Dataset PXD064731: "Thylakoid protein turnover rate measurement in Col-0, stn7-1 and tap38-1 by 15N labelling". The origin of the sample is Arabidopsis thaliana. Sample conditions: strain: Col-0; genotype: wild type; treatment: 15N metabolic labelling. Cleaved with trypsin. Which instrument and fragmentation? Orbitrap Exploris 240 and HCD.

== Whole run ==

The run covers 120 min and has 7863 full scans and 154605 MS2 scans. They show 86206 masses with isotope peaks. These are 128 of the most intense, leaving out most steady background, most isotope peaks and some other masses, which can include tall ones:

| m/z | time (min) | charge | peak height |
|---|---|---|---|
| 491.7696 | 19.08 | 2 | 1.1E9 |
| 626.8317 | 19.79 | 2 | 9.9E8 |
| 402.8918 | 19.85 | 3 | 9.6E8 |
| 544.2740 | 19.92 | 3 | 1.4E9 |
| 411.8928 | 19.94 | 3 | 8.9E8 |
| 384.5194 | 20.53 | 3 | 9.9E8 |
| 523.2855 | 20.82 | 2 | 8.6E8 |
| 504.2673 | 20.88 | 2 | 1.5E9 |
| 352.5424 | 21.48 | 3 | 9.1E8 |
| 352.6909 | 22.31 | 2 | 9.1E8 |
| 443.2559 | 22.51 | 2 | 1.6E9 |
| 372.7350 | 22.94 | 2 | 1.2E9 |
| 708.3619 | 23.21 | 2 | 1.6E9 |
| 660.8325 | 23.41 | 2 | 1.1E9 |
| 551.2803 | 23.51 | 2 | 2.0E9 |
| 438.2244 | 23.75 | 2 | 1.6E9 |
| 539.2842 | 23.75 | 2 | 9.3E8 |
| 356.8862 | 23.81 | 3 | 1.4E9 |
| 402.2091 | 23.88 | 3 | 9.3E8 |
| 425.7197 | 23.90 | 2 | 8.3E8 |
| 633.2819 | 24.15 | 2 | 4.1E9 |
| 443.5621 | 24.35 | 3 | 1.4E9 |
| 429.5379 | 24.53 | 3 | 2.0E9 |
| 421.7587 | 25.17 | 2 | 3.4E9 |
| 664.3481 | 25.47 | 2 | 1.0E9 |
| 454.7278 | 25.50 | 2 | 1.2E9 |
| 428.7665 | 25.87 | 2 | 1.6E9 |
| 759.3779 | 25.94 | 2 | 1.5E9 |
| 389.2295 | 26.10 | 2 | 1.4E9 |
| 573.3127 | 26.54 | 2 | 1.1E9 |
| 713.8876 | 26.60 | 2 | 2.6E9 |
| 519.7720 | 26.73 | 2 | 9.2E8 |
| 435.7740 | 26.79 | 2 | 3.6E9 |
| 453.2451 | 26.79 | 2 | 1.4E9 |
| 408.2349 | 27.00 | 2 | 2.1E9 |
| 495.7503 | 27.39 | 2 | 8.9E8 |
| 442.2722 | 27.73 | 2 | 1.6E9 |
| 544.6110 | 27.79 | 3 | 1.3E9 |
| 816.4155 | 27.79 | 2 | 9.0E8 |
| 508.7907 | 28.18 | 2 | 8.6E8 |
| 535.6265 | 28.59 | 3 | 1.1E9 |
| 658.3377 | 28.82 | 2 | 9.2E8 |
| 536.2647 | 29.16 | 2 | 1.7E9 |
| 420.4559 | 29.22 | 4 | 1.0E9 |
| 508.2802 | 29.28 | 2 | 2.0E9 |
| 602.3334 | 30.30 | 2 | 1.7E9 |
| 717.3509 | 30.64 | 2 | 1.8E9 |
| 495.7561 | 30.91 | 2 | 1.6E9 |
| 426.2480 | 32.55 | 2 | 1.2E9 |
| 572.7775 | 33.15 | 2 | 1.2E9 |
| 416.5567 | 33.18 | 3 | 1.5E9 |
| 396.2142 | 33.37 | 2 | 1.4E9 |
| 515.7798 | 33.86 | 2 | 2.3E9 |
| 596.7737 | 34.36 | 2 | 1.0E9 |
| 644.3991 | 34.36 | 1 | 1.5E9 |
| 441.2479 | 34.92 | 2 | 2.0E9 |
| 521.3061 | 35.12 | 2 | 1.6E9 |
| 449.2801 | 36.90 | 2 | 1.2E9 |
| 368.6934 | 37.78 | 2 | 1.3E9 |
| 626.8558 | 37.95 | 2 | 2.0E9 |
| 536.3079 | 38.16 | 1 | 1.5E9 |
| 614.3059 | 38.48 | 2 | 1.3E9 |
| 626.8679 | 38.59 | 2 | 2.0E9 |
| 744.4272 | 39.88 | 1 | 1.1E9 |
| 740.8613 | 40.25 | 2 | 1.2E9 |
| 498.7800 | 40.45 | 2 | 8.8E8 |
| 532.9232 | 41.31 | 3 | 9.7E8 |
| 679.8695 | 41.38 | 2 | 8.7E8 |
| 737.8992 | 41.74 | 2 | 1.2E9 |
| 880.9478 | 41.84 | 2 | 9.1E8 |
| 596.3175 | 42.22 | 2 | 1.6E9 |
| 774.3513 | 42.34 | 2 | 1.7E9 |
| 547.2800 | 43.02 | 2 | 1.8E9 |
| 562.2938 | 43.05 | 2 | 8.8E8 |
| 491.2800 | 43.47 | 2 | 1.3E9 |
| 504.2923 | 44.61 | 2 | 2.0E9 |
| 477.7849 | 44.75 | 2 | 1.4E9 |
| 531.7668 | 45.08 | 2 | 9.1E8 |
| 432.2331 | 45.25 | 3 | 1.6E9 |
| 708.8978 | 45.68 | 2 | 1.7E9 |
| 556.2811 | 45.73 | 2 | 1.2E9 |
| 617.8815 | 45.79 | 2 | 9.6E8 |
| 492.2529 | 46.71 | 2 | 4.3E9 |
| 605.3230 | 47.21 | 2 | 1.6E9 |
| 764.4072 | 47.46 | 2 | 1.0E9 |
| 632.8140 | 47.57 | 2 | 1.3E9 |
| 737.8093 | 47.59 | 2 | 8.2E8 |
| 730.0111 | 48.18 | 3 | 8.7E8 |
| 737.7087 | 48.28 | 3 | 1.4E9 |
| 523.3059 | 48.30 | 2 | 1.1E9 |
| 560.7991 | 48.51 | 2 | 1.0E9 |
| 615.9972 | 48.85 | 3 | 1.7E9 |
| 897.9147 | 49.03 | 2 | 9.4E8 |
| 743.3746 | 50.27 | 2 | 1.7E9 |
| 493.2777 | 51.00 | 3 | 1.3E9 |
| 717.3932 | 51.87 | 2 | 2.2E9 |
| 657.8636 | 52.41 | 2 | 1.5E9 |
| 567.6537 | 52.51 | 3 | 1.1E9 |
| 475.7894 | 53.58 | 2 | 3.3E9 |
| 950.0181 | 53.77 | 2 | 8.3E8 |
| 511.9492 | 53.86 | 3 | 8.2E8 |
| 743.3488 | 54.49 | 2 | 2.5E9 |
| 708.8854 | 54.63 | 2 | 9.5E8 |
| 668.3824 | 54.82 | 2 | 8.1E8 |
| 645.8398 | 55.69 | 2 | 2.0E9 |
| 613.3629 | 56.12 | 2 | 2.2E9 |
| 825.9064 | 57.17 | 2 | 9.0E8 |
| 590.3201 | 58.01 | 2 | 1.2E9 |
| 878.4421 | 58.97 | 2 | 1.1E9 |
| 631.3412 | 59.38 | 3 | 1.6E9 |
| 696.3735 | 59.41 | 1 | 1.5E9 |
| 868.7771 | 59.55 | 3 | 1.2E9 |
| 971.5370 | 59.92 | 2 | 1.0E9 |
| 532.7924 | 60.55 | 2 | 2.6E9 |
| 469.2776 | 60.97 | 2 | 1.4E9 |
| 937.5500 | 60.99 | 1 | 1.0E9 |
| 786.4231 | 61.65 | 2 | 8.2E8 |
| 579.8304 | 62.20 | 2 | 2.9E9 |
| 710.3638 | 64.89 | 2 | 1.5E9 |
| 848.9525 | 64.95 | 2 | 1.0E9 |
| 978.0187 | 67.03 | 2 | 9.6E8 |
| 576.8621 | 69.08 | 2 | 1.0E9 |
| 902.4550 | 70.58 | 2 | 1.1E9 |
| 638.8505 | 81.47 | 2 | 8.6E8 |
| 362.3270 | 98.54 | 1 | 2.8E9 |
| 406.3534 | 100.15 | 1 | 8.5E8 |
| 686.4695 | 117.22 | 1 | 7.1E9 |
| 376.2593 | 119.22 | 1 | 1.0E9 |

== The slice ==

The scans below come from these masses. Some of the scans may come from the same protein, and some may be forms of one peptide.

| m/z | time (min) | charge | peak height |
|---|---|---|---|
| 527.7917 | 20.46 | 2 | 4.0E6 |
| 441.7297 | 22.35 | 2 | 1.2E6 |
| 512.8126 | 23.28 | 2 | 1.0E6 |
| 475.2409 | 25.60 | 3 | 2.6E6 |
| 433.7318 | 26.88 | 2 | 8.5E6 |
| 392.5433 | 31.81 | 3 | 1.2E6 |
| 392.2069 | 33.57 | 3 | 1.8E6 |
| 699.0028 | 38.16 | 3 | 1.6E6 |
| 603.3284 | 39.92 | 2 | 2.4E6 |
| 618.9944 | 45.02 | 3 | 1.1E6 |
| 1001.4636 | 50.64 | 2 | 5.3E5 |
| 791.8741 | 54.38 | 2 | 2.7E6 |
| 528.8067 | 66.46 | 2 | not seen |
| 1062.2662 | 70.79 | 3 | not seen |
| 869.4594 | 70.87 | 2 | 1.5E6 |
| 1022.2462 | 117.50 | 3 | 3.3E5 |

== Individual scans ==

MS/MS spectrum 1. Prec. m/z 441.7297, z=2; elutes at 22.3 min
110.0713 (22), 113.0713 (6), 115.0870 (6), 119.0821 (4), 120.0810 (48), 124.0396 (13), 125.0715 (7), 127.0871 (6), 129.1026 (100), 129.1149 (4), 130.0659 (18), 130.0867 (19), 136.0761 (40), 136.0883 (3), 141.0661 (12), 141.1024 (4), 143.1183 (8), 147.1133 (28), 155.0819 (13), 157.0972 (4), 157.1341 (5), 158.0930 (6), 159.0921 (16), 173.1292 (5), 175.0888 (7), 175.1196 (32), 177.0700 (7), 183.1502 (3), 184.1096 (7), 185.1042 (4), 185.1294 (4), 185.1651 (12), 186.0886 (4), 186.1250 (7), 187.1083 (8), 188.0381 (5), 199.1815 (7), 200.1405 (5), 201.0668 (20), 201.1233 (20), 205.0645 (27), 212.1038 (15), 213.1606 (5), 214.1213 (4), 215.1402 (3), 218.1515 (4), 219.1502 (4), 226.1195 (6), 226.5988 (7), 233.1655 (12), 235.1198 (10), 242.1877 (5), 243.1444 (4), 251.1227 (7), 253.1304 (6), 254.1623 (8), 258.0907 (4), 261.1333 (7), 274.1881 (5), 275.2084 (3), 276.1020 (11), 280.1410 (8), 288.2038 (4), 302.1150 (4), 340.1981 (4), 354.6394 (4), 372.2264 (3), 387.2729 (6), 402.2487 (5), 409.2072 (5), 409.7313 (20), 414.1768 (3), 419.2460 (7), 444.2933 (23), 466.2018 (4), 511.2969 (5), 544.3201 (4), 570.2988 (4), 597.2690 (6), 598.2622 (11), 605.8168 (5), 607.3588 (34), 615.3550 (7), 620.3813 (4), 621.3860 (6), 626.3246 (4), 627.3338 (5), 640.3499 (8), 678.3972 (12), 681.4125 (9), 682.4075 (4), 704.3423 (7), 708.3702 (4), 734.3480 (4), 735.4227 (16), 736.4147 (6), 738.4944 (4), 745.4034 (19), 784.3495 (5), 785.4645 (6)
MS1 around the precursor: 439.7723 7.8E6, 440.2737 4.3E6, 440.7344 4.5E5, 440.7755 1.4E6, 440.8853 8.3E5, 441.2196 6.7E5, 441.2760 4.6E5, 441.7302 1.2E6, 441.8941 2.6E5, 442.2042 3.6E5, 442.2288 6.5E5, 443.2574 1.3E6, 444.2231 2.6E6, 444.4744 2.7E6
Proposed peptide: M[Oxidation]GAYGLVR
Confidence: very high
From: NAD(P)H-quinone oxidoreductase chain 4, chloroplastic (ndhD, P26288)
Labelled peaks: [(129.1149, "imm. R"), (136.0761, "imm. Y"), (141.0661, "b(2)-CH4SO+"), (158.0930, "y(1)-NH3+"), (175.1196, "y(1)+"), (177.0700, "a(2)+"), (205.0645, "b(2)+"), (212.1038, "b(3)-CH4SO+"), (258.0907, "b(3)-H2O+"), (274.1881, "y(2)+"), (276.1020, "b(3)+"), (387.2729, "y(3)+"), (409.7313, "precursor-CH4SO++"), (444.2933, "y(4)+"), (607.3588, "y(5)+"), (678.3972, "y(6)+"), (735.4227, "y(7)+")]

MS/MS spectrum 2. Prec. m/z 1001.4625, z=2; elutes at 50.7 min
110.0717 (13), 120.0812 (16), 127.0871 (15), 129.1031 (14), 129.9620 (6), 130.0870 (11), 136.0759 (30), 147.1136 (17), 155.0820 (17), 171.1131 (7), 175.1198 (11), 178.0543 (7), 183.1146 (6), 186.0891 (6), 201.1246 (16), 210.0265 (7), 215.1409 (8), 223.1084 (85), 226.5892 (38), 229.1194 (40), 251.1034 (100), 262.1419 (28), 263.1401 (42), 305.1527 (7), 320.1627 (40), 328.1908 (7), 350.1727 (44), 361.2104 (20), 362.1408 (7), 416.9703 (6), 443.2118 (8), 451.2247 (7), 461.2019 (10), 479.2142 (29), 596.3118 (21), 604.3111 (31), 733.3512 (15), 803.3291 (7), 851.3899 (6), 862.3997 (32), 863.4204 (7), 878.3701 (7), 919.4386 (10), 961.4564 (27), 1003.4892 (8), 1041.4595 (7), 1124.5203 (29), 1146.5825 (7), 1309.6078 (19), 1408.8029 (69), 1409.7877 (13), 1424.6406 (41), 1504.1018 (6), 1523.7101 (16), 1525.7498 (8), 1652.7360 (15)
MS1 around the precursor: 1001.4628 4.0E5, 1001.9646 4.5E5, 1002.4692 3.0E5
Proposed peptide: SYVEVDGQYVEEGWVDK
Confidence: very high
From: GATA-type transcription activator N-terminal domain-containing protein (At3g56290, A0A384KZA2)
Labelled peaks: [(129.1031, "y(1)-H2O+"), (130.0870, "y(1)-NH3+"), (136.0759, "imm. Y"), (147.1136, "y(1)+"), (186.0891, "internal-GQ"), (201.1246, "internal-VE-CO"), (223.1084, "a(2)+"), (229.1194, "internal-VE"), (251.1034, "b(2)+"), (262.1419, "y(2)+"), (263.1401, "internal-YV"), (328.1908, "internal-VEV"), (350.1727, "b(3)+"), (361.2104, "y(3)+"), (461.2019, "b(4)-H2O+"), (479.2142, "b(4)+"), (604.3111, "y(5)+"), (733.3512, "y(6)+"), (862.3997, "y(7)+"), (961.4564, "y(8)+"), (1041.4595, "b(9)+"), (1124.5203, "y(9)+"), (1309.6078, "y(11)+"), (1424.6406, "y(12)+"), (1523.7101, "y(13)+"), (1652.7360, "y(14)+")]

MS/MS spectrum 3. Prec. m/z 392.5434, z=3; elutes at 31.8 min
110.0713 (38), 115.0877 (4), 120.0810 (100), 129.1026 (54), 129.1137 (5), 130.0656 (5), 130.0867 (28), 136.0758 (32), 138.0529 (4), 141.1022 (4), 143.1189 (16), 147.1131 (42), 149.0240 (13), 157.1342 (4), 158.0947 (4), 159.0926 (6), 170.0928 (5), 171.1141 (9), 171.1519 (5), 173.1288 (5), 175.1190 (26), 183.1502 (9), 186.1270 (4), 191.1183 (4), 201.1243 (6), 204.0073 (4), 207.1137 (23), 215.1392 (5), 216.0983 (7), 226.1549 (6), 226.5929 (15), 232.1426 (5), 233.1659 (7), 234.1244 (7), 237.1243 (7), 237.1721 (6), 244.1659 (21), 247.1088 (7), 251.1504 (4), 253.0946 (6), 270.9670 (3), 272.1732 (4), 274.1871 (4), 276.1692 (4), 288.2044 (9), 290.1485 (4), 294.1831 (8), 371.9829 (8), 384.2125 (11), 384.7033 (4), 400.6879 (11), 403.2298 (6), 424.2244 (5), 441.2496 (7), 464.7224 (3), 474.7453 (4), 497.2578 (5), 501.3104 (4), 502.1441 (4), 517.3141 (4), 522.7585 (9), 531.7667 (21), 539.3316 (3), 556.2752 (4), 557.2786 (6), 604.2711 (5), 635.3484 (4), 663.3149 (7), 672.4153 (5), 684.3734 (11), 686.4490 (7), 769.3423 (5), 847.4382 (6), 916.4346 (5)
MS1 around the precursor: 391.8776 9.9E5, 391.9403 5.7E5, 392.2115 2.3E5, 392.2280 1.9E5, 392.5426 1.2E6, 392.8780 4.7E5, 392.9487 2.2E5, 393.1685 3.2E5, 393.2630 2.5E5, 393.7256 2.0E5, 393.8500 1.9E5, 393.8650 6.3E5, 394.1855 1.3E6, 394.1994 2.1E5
Proposed peptide: IGGTYKDFFK
Confidence: very high
From: GATA-type transcription activator N-terminal domain-containing protein (At3g56290, A0A384KZA2)
Labelled peaks: [(120.0810, "imm. F"), (129.1026, "y(1)-H2O+"), (130.0867, "y(1)-NH3+"), (136.0758, "imm. Y"), (143.1189, "a(2)+"), (147.1131, "y(1)+"), (171.1141, "b(2)+"), (216.0983, "internal-GGT"), (276.1692, "y(2)-H2O+"), (294.1831, "y(2)+"), (424.2244, "y(6)++"), (441.2496, "y(3)+"), (474.7453, "y(7)++"), (522.7585, "y(9)-H2O++"), (531.7667, "y(9)++"), (556.2752, "y(4)+"), (684.3734, "y(5)+"), (847.4382, "y(6)+")]

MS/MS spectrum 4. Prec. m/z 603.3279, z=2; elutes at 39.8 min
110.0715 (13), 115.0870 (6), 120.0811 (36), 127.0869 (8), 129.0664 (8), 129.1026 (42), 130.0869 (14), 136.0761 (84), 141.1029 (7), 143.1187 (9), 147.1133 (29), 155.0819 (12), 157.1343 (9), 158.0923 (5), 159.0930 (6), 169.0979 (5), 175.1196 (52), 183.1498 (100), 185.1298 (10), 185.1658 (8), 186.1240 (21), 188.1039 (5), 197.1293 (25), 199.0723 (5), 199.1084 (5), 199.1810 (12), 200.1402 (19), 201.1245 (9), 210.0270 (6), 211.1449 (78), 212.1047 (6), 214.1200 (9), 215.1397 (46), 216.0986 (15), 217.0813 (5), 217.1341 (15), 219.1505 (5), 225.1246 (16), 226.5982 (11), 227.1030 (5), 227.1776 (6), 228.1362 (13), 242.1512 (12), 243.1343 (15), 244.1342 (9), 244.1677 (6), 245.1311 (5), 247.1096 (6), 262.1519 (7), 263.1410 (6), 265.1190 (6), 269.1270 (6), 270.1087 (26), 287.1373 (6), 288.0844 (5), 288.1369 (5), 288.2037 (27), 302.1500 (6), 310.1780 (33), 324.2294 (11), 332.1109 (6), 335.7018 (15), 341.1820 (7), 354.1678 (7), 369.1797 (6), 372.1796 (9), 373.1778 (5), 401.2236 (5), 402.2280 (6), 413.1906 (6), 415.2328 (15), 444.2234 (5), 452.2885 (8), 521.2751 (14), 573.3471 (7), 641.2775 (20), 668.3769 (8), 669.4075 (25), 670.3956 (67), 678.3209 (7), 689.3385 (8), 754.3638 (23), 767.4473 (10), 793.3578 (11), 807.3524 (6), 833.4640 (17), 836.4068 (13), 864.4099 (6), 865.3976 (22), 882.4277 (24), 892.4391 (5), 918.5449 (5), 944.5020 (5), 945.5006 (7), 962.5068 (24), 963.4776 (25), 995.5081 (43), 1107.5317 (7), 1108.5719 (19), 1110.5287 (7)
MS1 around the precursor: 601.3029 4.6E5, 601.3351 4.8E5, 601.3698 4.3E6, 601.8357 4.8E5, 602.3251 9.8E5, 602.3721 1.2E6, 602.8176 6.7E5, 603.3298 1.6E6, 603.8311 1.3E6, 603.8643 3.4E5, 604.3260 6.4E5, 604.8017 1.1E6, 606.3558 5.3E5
Proposed peptide: PLIQLSEDYK
Confidence: very high
From: NAD(P)H-quinone oxidoreductase chain 4, chloroplastic (ndhD, P26288)
Labelled peaks: [(129.1026, "y(1)-H2O+"), (130.0869, "y(1)-NH3+"), (136.0761, "imm. Y"), (147.1133, "y(1)+"), (183.1498, "a(2)+"), (211.1449, "b(2)+"), (310.1780, "y(2)+"), (324.2294, "b(3)+"), (332.1109, "internal-SED"), (452.2885, "b(4)+"), (641.2775, "y(5)+"), (754.3638, "y(6)+"), (864.4099, "y(7)-H2O+"), (865.3976, "y(7)-NH3+"), (882.4277, "y(7)+"), (995.5081, "y(8)+")]

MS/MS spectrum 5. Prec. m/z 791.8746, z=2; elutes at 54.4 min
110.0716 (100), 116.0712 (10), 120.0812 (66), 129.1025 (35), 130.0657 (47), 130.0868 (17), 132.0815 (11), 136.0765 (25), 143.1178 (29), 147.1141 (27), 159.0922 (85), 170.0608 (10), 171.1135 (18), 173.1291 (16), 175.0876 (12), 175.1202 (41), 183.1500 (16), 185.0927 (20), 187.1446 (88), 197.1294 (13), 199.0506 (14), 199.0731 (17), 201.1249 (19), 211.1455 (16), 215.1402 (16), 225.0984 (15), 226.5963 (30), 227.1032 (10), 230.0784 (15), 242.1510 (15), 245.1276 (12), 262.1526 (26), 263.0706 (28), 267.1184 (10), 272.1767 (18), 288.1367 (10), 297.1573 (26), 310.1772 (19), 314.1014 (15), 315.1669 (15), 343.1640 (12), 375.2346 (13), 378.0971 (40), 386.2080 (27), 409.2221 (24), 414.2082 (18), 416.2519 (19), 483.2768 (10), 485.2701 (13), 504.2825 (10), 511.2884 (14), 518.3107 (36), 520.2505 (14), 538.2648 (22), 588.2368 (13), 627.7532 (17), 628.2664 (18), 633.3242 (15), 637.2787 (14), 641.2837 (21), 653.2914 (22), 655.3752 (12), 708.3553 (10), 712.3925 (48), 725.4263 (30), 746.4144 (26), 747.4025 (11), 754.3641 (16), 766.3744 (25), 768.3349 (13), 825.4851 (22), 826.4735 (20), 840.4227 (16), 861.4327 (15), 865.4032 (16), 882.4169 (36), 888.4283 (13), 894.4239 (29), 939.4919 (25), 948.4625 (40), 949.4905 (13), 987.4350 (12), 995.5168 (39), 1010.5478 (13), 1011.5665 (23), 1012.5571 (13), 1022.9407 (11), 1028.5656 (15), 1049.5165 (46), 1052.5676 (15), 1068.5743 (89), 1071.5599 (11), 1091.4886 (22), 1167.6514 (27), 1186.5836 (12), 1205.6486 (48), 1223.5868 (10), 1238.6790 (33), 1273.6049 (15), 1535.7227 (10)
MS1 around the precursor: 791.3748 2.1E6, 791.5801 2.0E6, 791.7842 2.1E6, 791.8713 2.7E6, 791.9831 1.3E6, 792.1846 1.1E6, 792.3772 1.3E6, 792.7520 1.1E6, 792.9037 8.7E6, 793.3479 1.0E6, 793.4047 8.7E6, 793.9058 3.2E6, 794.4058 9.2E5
Against scan 4, the neutral mass is about 377.09 Da heavier. The peaks in common include that scan's y(1)+, y(2)+, y(5)+, y(6)+, y(7)+ and y(8)+. Shifted by that mass: that scan's b(2)+ to 588.2368 (b(5)+ here).
Proposed peptide: M[Oxidation]DDPLIQLSEDYK
Confidence: high
From: NAD(P)H-quinone oxidoreductase chain 4, chloroplastic (ndhD, P26288)
Labelled peaks: [(129.1025, "y(1)-H2O+"), (130.0868, "y(1)-NH3+"), (136.0765, "imm. Y"), (147.1141, "y(1)+"), (199.0731, "b(2)-CH4SO+"), (263.0706, "b(2)+"), (310.1772, "y(2)+"), (314.1014, "b(3)-CH4SO+"), (378.0971, "b(3)+"), (588.2368, "b(5)+"), (641.2837, "y(5)+"), (754.3641, "y(6)+"), (865.4032, "y(7)-NH3+"), (882.4169, "y(7)+"), (995.5168, "y(8)+"), (1205.6486, "y(10)+")]

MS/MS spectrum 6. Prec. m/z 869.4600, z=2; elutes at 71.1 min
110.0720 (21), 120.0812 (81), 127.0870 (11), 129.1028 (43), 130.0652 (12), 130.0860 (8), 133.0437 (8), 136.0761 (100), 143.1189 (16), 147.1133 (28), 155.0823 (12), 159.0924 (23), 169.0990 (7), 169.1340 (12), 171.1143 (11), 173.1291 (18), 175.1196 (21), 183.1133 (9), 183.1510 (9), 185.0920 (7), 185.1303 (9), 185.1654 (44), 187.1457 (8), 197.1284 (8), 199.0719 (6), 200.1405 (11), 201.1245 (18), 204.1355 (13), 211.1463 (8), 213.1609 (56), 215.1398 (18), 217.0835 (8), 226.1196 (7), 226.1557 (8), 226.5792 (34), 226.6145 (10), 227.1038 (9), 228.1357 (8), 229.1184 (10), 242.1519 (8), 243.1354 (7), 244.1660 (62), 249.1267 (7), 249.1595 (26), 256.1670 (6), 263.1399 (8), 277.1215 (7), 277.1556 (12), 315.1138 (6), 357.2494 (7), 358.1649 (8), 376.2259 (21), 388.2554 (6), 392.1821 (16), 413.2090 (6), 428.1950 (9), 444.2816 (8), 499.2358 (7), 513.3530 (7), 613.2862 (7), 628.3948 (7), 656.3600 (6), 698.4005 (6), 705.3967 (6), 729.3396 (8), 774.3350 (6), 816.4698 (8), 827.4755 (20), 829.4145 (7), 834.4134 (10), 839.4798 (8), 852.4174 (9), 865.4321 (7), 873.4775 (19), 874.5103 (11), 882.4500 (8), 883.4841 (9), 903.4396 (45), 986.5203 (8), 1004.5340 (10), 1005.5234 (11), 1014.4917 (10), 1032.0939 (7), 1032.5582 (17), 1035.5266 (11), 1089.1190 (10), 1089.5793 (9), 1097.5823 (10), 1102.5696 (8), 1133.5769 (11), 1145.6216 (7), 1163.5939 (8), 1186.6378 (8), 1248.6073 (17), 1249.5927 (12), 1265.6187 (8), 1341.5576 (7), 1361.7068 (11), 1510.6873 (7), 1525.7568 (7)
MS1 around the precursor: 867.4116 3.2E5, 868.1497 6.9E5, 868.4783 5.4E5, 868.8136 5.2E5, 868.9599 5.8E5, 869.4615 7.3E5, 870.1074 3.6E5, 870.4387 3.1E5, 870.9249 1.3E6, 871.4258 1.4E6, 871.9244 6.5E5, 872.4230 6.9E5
Proposed peptide: LVYLDEMGGMAISIPK isolated at M+1
Confidence: very high
From: NAD(P)H-quinone oxidoreductase chain 4, chloroplastic (ndhD, P26288)
Labelled peaks: [(129.1028, "y(1)-H2O+"), (130.0860, "y(1)-NH3+"), (136.0761, "imm. Y"), (147.1133, "y(1)+"), (185.1654, "a(2)+"), (213.1609, "b(2)+"), (226.1557, "y(2)-H2O+"), (244.1660, "y(2)+"), (357.2494, "y(3)+"), (358.1649, "internal-LDE"), (376.2259, "b(3)+"), (392.1821, "internal-YLD"), (444.2816, "y(4)+"), (628.3948, "y(6)+"), (816.4698, "y(8)+"), (873.4775, "y(9)+"), (903.4396, "b(8)-H2O+"), (986.5203, "y(10)-H2O+"), (1004.5340, "y(10)+"), (1133.5769, "y(11)+"), (1248.6073, "y(12)+"), (1361.7068, "y(13)+")]

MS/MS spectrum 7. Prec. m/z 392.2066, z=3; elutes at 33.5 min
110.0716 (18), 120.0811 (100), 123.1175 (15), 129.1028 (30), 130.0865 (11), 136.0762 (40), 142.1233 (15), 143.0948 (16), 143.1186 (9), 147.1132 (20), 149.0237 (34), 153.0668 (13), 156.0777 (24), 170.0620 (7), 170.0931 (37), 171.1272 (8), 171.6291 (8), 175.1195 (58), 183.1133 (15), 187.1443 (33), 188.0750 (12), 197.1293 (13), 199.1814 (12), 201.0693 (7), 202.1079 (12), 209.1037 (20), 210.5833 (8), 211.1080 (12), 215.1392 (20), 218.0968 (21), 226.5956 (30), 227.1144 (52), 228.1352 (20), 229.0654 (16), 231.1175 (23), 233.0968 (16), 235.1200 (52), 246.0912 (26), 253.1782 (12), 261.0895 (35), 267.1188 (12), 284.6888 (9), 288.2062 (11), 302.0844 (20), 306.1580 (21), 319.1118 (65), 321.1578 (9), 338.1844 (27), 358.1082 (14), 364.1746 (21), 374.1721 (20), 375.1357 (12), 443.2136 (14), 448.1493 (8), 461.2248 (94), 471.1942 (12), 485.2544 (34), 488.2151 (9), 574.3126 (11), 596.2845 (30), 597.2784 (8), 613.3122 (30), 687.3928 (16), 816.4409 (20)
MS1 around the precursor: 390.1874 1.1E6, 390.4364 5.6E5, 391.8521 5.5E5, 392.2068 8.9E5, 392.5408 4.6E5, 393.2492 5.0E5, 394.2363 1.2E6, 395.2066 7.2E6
Proposed peptide: INMELLPHAH
Confidence: very high
From: NAD(P)H-quinone oxidoreductase chain 4, chloroplastic (ndhD, P26288)
Labelled peaks: [(110.0716, "imm. H"), (156.0777, "y(1)+"), (209.1037, "y(2)-H2O+"), (211.1080, "b(2)-NH3+"), (227.1144, "y(2)+"), (228.1352, "b(2)+"), (231.1175, "y(4)++"), (306.1580, "internal-PHA"), (364.1746, "y(3)+"), (375.1357, "internal-NME"), (443.2136, "y(4)-H2O+"), (461.2248, "y(4)+"), (471.1942, "b(4)-NH3+"), (488.2151, "b(4)+"), (574.3126, "y(5)+"), (687.3928, "y(6)+"), (816.4409, "y(7)+")]

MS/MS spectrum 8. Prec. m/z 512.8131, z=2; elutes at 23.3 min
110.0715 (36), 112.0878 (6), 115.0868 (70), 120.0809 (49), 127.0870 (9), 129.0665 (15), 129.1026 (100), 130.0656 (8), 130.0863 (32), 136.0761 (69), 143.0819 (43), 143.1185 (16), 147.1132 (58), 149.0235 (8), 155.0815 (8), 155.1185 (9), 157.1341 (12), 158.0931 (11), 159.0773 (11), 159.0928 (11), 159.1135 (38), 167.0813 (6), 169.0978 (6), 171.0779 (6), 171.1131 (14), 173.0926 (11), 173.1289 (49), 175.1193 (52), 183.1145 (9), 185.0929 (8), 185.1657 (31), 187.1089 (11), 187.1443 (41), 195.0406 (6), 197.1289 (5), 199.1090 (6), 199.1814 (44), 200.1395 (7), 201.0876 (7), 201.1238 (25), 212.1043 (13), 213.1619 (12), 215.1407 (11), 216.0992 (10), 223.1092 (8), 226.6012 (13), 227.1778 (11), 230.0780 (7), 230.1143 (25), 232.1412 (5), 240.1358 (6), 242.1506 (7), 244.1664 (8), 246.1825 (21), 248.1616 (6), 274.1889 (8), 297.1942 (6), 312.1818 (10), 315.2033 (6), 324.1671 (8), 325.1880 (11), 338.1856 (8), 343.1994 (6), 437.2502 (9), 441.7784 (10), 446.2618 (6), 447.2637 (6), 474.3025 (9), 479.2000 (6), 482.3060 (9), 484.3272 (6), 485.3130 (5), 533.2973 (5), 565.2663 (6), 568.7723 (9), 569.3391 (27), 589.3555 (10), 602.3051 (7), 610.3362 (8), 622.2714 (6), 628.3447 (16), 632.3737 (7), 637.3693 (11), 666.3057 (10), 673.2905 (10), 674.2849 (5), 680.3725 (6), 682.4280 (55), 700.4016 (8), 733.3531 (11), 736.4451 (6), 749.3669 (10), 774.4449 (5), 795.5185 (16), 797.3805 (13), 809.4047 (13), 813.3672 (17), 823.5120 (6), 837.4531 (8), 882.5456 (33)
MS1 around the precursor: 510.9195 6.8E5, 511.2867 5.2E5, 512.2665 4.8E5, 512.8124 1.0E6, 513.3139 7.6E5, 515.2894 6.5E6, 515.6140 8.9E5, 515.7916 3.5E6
Proposed peptide: AASILSHVVK
Confidence: very high
From: Golgin candidate 6 (GC6, B0F9L4)
Labelled peaks: [(110.0715, "imm. H"), (115.0868, "a(2)+"), (129.1026, "y(1)-H2O+"), (130.0863, "y(1)-NH3+"), (143.0819, "b(2)+"), (147.1132, "y(1)+"), (212.1043, "b(3)-H2O+"), (230.1143, "b(3)+"), (246.1825, "y(2)+"), (315.2033, "a(4)+"), (324.1671, "internal-SHV"), (325.1880, "b(4)-H2O+"), (338.1856, "internal-LSH"), (343.1994, "b(4)+"), (437.2502, "internal-LSHV"), (441.7784, "y(8)++"), (482.3060, "y(4)+"), (569.3391, "y(5)+"), (680.3725, "b(7)+"), (682.4280, "y(6)+"), (795.5185, "y(7)+"), (882.5456, "y(8)+")]

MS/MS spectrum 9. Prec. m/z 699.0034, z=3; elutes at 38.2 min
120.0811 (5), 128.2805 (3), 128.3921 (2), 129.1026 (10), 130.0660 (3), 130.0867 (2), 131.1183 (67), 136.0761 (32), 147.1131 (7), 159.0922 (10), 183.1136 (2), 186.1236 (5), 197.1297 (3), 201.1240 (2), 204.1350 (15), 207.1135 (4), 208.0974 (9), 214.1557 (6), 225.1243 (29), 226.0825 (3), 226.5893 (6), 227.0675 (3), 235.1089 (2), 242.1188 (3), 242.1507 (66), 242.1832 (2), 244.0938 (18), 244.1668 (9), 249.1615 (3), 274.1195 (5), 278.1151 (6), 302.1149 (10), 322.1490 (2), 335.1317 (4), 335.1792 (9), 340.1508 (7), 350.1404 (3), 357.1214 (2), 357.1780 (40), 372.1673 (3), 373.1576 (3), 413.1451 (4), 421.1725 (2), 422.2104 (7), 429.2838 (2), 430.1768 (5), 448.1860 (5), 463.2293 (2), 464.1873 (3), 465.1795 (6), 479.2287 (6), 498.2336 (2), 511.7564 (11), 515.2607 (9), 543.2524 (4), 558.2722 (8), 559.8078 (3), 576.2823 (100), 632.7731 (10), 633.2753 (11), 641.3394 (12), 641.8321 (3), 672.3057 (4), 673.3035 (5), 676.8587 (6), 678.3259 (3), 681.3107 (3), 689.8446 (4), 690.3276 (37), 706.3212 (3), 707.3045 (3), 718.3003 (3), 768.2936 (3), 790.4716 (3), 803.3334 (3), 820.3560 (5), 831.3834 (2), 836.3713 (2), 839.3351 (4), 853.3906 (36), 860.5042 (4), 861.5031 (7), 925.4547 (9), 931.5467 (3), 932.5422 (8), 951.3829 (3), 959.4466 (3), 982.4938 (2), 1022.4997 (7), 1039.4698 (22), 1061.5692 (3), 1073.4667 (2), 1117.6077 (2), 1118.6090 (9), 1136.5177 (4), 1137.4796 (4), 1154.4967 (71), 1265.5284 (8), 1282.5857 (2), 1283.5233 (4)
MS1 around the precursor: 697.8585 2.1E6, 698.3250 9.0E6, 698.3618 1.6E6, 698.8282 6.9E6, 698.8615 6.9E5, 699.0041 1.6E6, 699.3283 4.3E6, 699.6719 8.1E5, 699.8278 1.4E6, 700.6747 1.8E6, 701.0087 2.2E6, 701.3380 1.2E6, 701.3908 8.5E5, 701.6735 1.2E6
Proposed peptide: YAHVSC[Carbamidomethyl]LQNPPSGNFFTR
Confidence: high
From: GATA-type transcription activator N-terminal domain-containing protein (At3g56290, A0A384KZA2)
Labelled peaks: [(120.0811, "imm. F"), (136.0761, "imm. Y"), (207.1135, "a(2)+"), (235.1089, "b(2)+"), (372.1673, "b(3)+"), (463.2293, "y(8)++"), (511.7564, "y(9)++"), (558.2722, "b(5)+"), (706.3212, "b(13)++"), (718.3003, "b(6)+"), (831.3834, "b(7)+"), (925.4547, "y(8)+"), (959.4466, "b(8)+"), (1022.4997, "y(9)+"), (1073.4667, "b(9)+")]
Likely co-fragmented peptide: LQDWYNPGSMGK (2+), giving y(1)+ 147.1131, y(2)+ 204.1350, b(2)+ 242.1507, b(3)+ 357.1780, y(4)+ 422.2104, y(5)+ 479.2287, y(6)+ 576.2823, y(7)+ 690.3276, y(8)+ 853.3906, y(9)+ 1039.4698, y(10)+ 1154.4967

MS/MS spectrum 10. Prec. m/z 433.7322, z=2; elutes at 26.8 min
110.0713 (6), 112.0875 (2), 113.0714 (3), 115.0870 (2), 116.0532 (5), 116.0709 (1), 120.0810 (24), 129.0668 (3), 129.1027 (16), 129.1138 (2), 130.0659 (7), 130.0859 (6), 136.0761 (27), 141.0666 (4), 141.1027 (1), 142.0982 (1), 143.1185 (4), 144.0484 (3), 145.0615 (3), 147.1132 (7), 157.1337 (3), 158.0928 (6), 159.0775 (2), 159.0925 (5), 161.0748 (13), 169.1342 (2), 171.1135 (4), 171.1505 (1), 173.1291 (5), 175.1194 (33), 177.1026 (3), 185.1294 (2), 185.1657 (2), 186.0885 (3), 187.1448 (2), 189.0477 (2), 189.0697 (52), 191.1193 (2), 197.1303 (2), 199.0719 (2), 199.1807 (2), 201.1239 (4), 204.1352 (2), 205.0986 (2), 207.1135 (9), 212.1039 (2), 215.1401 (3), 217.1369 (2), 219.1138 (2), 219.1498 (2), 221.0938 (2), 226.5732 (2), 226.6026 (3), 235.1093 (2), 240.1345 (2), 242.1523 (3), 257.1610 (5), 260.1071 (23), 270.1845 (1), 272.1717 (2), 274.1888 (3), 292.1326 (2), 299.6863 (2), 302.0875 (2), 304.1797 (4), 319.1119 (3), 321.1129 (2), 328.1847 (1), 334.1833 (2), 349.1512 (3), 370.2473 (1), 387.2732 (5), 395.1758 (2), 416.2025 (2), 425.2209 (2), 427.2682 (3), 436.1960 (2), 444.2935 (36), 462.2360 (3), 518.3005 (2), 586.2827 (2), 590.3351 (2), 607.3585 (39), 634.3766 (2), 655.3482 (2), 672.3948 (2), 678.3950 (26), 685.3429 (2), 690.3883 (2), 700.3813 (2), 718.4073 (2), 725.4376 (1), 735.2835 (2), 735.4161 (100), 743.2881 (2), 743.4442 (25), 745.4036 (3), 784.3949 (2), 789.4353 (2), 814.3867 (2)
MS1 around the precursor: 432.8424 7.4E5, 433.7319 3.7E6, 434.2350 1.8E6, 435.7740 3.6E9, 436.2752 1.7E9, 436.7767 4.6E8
Against scan 1, the neutral mass is about 16.00 Da lighter. The peaks in common include that scan's y(1)+, y(2)+, y(3)+, y(4)+, y(5)+, y(6)+ and y(7)+. Shifted by that mass: that scan's b(2)+ to 189.0697, b(3)+ to 260.1071.
Proposed peptide: MGAYGLVR
Confidence: very high
From: NAD(P)H-quinone oxidoreductase chain 4, chloroplastic (ndhD, P26288)
Labelled peaks: [(112.0875, "imm. R-NH3"), (129.0668, "internal-GA"), (129.1138, "imm. R"), (136.0761, "imm. Y"), (143.1185, "internal-GL-CO"), (158.0928, "y(1)-NH3+"), (161.0748, "a(2)+"), (171.1135, "internal-GL"), (175.1194, "y(1)+"), (189.0697, "b(2)+"), (207.1135, "internal-AY-CO"), (221.0938, "internal-YG"), (235.1093, "internal-AY"), (257.1610, "y(2)-NH3+"), (260.1071, "b(3)+"), (270.1845, "internal-GLV"), (274.1888, "y(2)+"), (292.1326, "internal-GAY"), (304.1797, "y(5)++"), (349.1512, "internal-GAYG"), (370.2473, "y(3)-NH3+"), (387.2732, "y(3)+"), (425.2209, "precursor-NH3++"), (427.2682, "y(4)-NH3+"), (444.2935, "y(4)+"), (590.3351, "y(5)-NH3+"), (607.3585, "y(5)+"), (678.3950, "y(6)+"), (735.4161, "y(7)+")]

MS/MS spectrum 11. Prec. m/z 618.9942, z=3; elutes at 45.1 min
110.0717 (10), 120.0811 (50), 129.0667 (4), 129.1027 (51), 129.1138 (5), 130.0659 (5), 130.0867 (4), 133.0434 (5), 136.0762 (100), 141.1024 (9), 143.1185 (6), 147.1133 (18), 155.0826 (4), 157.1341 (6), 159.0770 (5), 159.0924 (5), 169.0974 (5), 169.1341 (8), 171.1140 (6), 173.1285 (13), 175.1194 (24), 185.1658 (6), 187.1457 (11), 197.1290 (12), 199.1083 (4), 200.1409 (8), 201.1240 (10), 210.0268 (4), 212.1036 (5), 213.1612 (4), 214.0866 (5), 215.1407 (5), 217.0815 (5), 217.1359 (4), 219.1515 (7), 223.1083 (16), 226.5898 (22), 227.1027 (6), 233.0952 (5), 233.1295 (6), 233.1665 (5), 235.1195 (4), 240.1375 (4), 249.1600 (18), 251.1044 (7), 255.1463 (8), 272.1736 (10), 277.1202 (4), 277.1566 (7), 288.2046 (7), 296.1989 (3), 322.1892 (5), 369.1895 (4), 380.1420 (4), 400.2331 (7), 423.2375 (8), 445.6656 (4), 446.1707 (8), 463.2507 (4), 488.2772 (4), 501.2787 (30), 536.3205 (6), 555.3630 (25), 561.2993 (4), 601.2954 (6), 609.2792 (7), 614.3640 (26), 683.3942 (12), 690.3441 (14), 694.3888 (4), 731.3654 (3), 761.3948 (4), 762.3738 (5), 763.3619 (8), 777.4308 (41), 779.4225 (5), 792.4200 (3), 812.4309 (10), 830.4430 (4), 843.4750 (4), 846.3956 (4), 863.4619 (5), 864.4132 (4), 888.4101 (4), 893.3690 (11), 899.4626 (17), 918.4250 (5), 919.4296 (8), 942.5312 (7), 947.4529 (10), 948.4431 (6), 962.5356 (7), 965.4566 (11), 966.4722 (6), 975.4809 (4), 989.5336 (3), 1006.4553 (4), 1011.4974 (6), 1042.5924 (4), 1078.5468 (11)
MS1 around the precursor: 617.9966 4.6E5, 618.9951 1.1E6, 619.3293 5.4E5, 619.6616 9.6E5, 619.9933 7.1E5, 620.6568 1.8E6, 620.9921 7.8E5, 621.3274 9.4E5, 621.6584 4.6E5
Proposed peptide: KLGFDSDTTIYLTQPR
Confidence: very high
From: Protein MANNAN SYNTHESIS-RELATED 2 (MSR2, Q0WPA5)
Labelled peaks: [(120.0811, "imm. F"), (129.1138, "imm. R"), (136.0762, "imm. Y"), (141.1024, "b(3)-H2O++"), (175.1194, "y(1)+"), (255.1463, "y(2)-NH3+"), (272.1736, "y(2)+"), (400.2331, "y(3)+"), (501.2787, "y(4)+"), (561.2993, "b(5)+"), (614.3640, "y(5)+"), (763.3619, "b(7)+"), (777.4308, "y(6)+"), (846.3956, "b(8)-H2O+"), (864.4132, "b(8)+"), (947.4529, "b(9)-H2O+"), (948.4431, "b(9)-NH3+"), (965.4566, "b(9)+"), (1078.5468, "b(10)+")]

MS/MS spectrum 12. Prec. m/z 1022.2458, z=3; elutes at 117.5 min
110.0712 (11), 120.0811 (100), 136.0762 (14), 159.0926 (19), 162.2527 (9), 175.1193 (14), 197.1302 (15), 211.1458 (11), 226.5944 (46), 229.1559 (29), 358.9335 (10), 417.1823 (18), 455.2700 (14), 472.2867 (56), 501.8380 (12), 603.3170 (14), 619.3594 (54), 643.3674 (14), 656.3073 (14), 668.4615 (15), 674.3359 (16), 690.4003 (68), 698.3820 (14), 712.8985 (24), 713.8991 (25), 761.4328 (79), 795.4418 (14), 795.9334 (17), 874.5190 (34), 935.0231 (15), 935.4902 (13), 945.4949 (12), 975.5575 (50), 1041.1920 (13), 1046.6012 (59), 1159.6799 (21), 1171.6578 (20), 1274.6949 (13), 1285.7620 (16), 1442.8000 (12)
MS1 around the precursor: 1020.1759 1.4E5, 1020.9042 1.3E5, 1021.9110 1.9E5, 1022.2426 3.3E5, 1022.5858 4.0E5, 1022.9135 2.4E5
Proposed peptide: MGIDGLSIGTILLTGFITTLATLAAFPVTR isolated at M+1
Confidence: high
From: NAD(P)H-quinone oxidoreductase chain 4, chloroplastic (ndhD, P26288)
Labelled peaks: [(120.0811, "imm. F"), (175.1193, "y(1)+"), (197.1302, "internal-PV"), (417.1823, "b(4)+"), (472.2867, "y(4)+"), (619.3594, "y(5)+"), (656.3073, "b(7)-H2O+"), (690.4003, "y(6)+"), (761.4328, "y(7)+"), (874.5190, "y(8)+"), (975.5575, "y(9)+"), (1046.6012, "y(10)+"), (1159.6799, "y(11)+"), (1171.6578, "b(12)+"), (1442.8000, "b(15)+")]

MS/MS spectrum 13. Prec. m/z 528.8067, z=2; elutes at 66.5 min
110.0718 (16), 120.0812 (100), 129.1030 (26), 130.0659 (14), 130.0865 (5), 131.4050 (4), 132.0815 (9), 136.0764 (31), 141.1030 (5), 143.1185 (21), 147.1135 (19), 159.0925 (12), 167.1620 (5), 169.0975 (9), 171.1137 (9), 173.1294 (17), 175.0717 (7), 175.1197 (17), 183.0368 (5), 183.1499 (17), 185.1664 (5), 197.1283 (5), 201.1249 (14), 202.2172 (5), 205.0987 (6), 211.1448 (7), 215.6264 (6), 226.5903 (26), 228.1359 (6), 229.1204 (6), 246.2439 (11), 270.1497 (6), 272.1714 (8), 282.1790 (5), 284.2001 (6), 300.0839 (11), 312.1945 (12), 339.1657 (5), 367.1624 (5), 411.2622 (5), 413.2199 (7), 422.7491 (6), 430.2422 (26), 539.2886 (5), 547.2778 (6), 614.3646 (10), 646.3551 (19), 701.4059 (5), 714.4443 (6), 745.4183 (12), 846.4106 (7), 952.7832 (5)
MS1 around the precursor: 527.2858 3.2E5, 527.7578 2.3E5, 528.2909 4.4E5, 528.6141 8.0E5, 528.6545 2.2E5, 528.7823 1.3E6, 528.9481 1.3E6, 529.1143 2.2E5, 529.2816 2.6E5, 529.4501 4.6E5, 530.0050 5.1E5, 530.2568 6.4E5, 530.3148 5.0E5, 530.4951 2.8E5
Proposed peptide: IPTVEDKVR
Confidence: low
From: Protein NETWORKED 2A (NET2A, P0DMS1), if the peptide is right
Labelled peaks: [(175.1197, "y(1)+"), (183.1499, "a(2)+"), (211.1448, "b(2)+"), (284.2001, "a(3)+"), (312.1945, "b(3)+"), (411.2622, "b(4)+"), (646.3551, "y(5)+"), (745.4183, "y(6)+")]

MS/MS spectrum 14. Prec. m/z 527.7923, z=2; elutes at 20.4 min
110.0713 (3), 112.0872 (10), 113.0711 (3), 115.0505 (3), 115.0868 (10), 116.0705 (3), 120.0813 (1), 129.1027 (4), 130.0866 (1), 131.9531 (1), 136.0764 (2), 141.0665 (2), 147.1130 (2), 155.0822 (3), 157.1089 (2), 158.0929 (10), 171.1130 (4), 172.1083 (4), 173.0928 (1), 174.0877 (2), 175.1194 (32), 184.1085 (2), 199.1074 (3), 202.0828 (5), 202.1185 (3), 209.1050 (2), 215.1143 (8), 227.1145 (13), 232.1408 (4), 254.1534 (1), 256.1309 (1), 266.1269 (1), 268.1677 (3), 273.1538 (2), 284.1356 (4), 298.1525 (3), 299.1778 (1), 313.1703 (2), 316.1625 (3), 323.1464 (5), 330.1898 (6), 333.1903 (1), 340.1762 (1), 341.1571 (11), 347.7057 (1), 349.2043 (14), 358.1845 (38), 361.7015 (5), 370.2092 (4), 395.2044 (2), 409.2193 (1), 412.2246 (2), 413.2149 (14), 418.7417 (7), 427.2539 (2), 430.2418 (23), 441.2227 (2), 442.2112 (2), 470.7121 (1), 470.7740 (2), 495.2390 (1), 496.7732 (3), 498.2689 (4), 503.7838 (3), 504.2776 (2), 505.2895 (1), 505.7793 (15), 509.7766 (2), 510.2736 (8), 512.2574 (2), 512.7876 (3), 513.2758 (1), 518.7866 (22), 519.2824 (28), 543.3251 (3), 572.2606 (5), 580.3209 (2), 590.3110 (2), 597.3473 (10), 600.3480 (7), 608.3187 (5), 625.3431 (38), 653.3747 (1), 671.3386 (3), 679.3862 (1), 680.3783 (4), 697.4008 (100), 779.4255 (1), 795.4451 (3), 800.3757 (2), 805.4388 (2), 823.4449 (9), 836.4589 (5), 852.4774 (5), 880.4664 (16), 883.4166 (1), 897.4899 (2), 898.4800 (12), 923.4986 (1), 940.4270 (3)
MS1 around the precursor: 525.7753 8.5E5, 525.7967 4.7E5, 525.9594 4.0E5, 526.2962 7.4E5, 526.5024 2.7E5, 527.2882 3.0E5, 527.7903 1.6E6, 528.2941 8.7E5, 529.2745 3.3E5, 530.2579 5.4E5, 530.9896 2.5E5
Proposed peptide: TTFKFPTGR
Confidence: moderate
From: GDSL esterase/lipase 4 (GLIP4, Q9LJP1) (or a close relative), if the peptide is right
Labelled peaks: [(112.0872, "imm. R-NH3"), (120.0813, "imm. F"), (157.1089, "y(1)-H2O+"), (158.0929, "y(1)-NH3+"), (175.1194, "y(1)+"), (215.1143, "y(2)-NH3+"), (232.1408, "y(2)+"), (256.1309, "internal-PTG"), (313.1703, "b(5)++"), (316.1625, "y(3)-NH3+"), (333.1903, "y(3)+"), (361.7015, "b(6)++"), (412.2246, "b(7)++"), (413.2149, "y(4)-NH3+"), (430.2418, "y(4)+"), (518.7866, "precursor-H2O++"), (519.2824, "precursor-NH3++"), (597.3473, "a(5)+"), (608.3187, "b(5)-NH3+"), (625.3431, "b(5)+"), (795.4451, "a(7)+"), (805.4388, "b(7)-H2O+"), (823.4449, "b(7)+"), (852.4774, "y(7)+"), (880.4664, "b(8)+")]

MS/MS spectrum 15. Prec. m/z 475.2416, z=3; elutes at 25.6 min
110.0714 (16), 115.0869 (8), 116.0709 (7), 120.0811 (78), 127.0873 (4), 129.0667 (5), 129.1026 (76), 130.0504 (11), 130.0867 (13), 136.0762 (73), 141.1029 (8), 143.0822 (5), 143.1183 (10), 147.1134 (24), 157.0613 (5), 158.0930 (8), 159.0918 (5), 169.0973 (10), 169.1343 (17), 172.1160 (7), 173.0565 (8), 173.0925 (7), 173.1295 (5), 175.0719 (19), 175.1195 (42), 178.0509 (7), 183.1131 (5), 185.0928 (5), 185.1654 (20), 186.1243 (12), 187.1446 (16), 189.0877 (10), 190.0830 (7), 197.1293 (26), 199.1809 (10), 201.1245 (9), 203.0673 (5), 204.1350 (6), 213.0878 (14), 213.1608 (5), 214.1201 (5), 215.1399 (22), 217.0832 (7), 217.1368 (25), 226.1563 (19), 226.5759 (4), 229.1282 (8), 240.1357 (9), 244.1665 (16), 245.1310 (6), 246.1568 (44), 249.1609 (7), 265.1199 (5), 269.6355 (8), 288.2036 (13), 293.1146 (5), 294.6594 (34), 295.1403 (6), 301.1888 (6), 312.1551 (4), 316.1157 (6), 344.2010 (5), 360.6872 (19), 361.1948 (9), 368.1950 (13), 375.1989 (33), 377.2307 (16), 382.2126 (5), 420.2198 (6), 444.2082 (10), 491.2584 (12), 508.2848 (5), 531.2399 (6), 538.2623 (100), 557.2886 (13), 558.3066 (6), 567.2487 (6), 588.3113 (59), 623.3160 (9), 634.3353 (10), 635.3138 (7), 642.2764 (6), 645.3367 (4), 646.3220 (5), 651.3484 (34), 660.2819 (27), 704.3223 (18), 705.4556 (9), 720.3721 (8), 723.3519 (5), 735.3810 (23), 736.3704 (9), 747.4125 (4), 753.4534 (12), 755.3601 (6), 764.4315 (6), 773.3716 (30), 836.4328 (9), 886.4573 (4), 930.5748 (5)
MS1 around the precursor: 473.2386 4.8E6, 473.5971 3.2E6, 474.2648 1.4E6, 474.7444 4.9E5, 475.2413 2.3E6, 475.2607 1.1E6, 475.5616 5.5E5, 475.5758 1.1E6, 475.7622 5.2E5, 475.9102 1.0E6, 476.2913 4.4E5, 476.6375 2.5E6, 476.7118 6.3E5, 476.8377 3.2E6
Proposed peptide: SEKDAELLYEAR
Confidence: very high
From: GATA-type transcription activator N-terminal domain-containing protein (At3g56290, A0A384KZA2)
Labelled peaks: [(136.0762, "imm. Y"), (158.0930, "y(1)-NH3+"), (173.0925, "b(3)++"), (175.1195, "y(1)+"), (189.0877, "a(2)+"), (217.0832, "b(2)+"), (229.1282, "y(2)-NH3+"), (246.1568, "y(2)+"), (269.6355, "y(4)++"), (316.1157, "internal-DAE"), (375.1989, "y(3)+"), (444.2082, "internal-EKDA"), (531.2399, "b(5)+"), (538.2623, "y(4)+"), (642.2764, "b(6)-H2O+"), (651.3484, "y(5)+"), (660.2819, "b(6)+"), (747.4125, "y(6)-NH3+"), (755.3601, "b(7)-H2O+"), (764.4315, "y(6)+"), (773.3716, "b(7)+"), (886.4573, "b(8)+")]
Likely co-fragmented peptide: LTFPASSAR (2+), giving b(2)+ 215.1399, y(4)+ 420.2198, y(5)+ 491.2584, y(6)+ 588.3113, y(7)+ 735.3810, y(8)+ 836.4328

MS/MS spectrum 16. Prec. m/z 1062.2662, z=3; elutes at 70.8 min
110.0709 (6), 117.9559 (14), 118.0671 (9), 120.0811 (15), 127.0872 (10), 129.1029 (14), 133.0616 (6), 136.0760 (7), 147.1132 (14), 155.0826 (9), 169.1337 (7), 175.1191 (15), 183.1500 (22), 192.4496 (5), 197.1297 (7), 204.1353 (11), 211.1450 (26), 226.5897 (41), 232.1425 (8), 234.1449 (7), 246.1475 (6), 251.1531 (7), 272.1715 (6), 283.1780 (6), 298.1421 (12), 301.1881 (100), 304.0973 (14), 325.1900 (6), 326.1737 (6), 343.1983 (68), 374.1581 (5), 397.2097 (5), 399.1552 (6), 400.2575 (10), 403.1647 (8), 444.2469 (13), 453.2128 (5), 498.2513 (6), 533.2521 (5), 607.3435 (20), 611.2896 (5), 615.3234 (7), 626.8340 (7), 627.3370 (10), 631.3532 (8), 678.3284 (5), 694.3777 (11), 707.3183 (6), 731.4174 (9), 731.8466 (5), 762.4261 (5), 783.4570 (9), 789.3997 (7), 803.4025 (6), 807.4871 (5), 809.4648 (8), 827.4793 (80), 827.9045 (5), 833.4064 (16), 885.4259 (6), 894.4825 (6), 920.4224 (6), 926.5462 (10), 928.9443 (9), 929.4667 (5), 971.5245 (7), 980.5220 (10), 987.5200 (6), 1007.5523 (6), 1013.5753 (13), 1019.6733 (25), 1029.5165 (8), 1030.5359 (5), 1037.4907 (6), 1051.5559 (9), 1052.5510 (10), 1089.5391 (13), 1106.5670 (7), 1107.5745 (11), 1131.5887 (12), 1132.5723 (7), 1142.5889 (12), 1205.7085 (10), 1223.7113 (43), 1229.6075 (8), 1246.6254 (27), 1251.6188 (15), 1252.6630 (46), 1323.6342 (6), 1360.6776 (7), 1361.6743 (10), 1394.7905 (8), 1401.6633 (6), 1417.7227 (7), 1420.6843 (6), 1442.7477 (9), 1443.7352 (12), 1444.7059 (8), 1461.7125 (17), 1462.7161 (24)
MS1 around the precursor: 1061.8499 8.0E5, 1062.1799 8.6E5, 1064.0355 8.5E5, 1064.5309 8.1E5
Proposed peptide: IALGKPQVLVPAEISGTSGLPANYISPYISK isolated at M+1
Confidence: low
From: Protein MANNAN SYNTHESIS-RELATED 2 (MSR2, Q0WPA5), if the peptide is right
Labelled peaks: [(129.1029, "y(1)-H2O+"), (136.0760, "imm. Y"), (147.1132, "y(1)+"), (234.1449, "y(2)+"), (607.3435, "y(5)+"), (626.8340, "y(11)++"), (627.3370, "y(11)++ M+1"), (694.3777, "y(6)+"), (1019.6733, "b(10)+"), (1252.6630, "y(11)+")]

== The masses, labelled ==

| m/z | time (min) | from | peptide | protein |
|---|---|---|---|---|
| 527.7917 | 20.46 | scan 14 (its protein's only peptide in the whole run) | TTFKFPTGR (uncertain) | GLIP4 (or a close relative), if the peptide is right (rests on one peptide) |
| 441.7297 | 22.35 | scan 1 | M[Oxidation]GAYGLVR | ndhD |
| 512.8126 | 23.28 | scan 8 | AASILSHVVK | GC6 |
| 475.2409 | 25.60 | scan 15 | SEKDAELLYEAR | GATA-type transcription activator N-terminal domain-containing protein (A0A384KZA2) |
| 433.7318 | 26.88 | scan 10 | MGAYGLVR | ndhD |
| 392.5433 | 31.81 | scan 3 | IGGTYKDFFK | GATA-type transcription activator N-terminal domain-containing protein (A0A384KZA2) |
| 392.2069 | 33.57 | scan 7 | INMELLPHAH | ndhD |
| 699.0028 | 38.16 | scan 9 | YAHVSC[Carbamidomethyl]LQNPPSGNFFTR | GATA-type transcription activator N-terminal domain-containing protein (A0A384KZA2) |
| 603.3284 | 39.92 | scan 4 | PLIQLSEDYK | ndhD |
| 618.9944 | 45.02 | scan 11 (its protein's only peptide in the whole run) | KLGFDSDTTIYLTQPR | MSR2 (rests on one peptide) |
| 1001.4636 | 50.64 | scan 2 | SYVEVDGQYVEEGWVDK | GATA-type transcription activator N-terminal domain-containing protein (A0A384KZA2) |
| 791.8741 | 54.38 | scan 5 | M[Oxidation]DDPLIQLSEDYK | ndhD |
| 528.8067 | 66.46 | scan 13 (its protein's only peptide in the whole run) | IPTVEDKVR (uncertain) | NET2A, if the peptide is right (rests on one peptide) |
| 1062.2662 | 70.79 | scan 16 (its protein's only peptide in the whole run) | IALGKPQVLVPAEISGTSGLPANYISPYISK isolated at M+1 (uncertain) | MSR2, if the peptide is right (rests on one peptide) |
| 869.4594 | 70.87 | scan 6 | LVYLDEMGGMAISIPK isolated at M+1 | ndhD |
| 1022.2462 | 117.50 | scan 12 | MGIDGLSIGTILLTGFITTLATLAAFPVTR isolated at M+1 | ndhD |

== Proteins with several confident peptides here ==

- Scans 1, 4, 5, 6, 7, 10 and 12: 6 peptides of NAD(P)H-quinone oxidoreductase chain 4, chloroplastic (ndhD, P26288). These scans cover residues 57-69, 80-109, 256-273 and 358-373 of its 500 residues.
- Scans 2, 3, 9 and 15: 4 peptides of GATA-type transcription activator N-terminal domain-containing protein (At3g56290, A0A384KZA2). These scans cover residues 72-83, 104-130 and 152-169 of its 173 residues.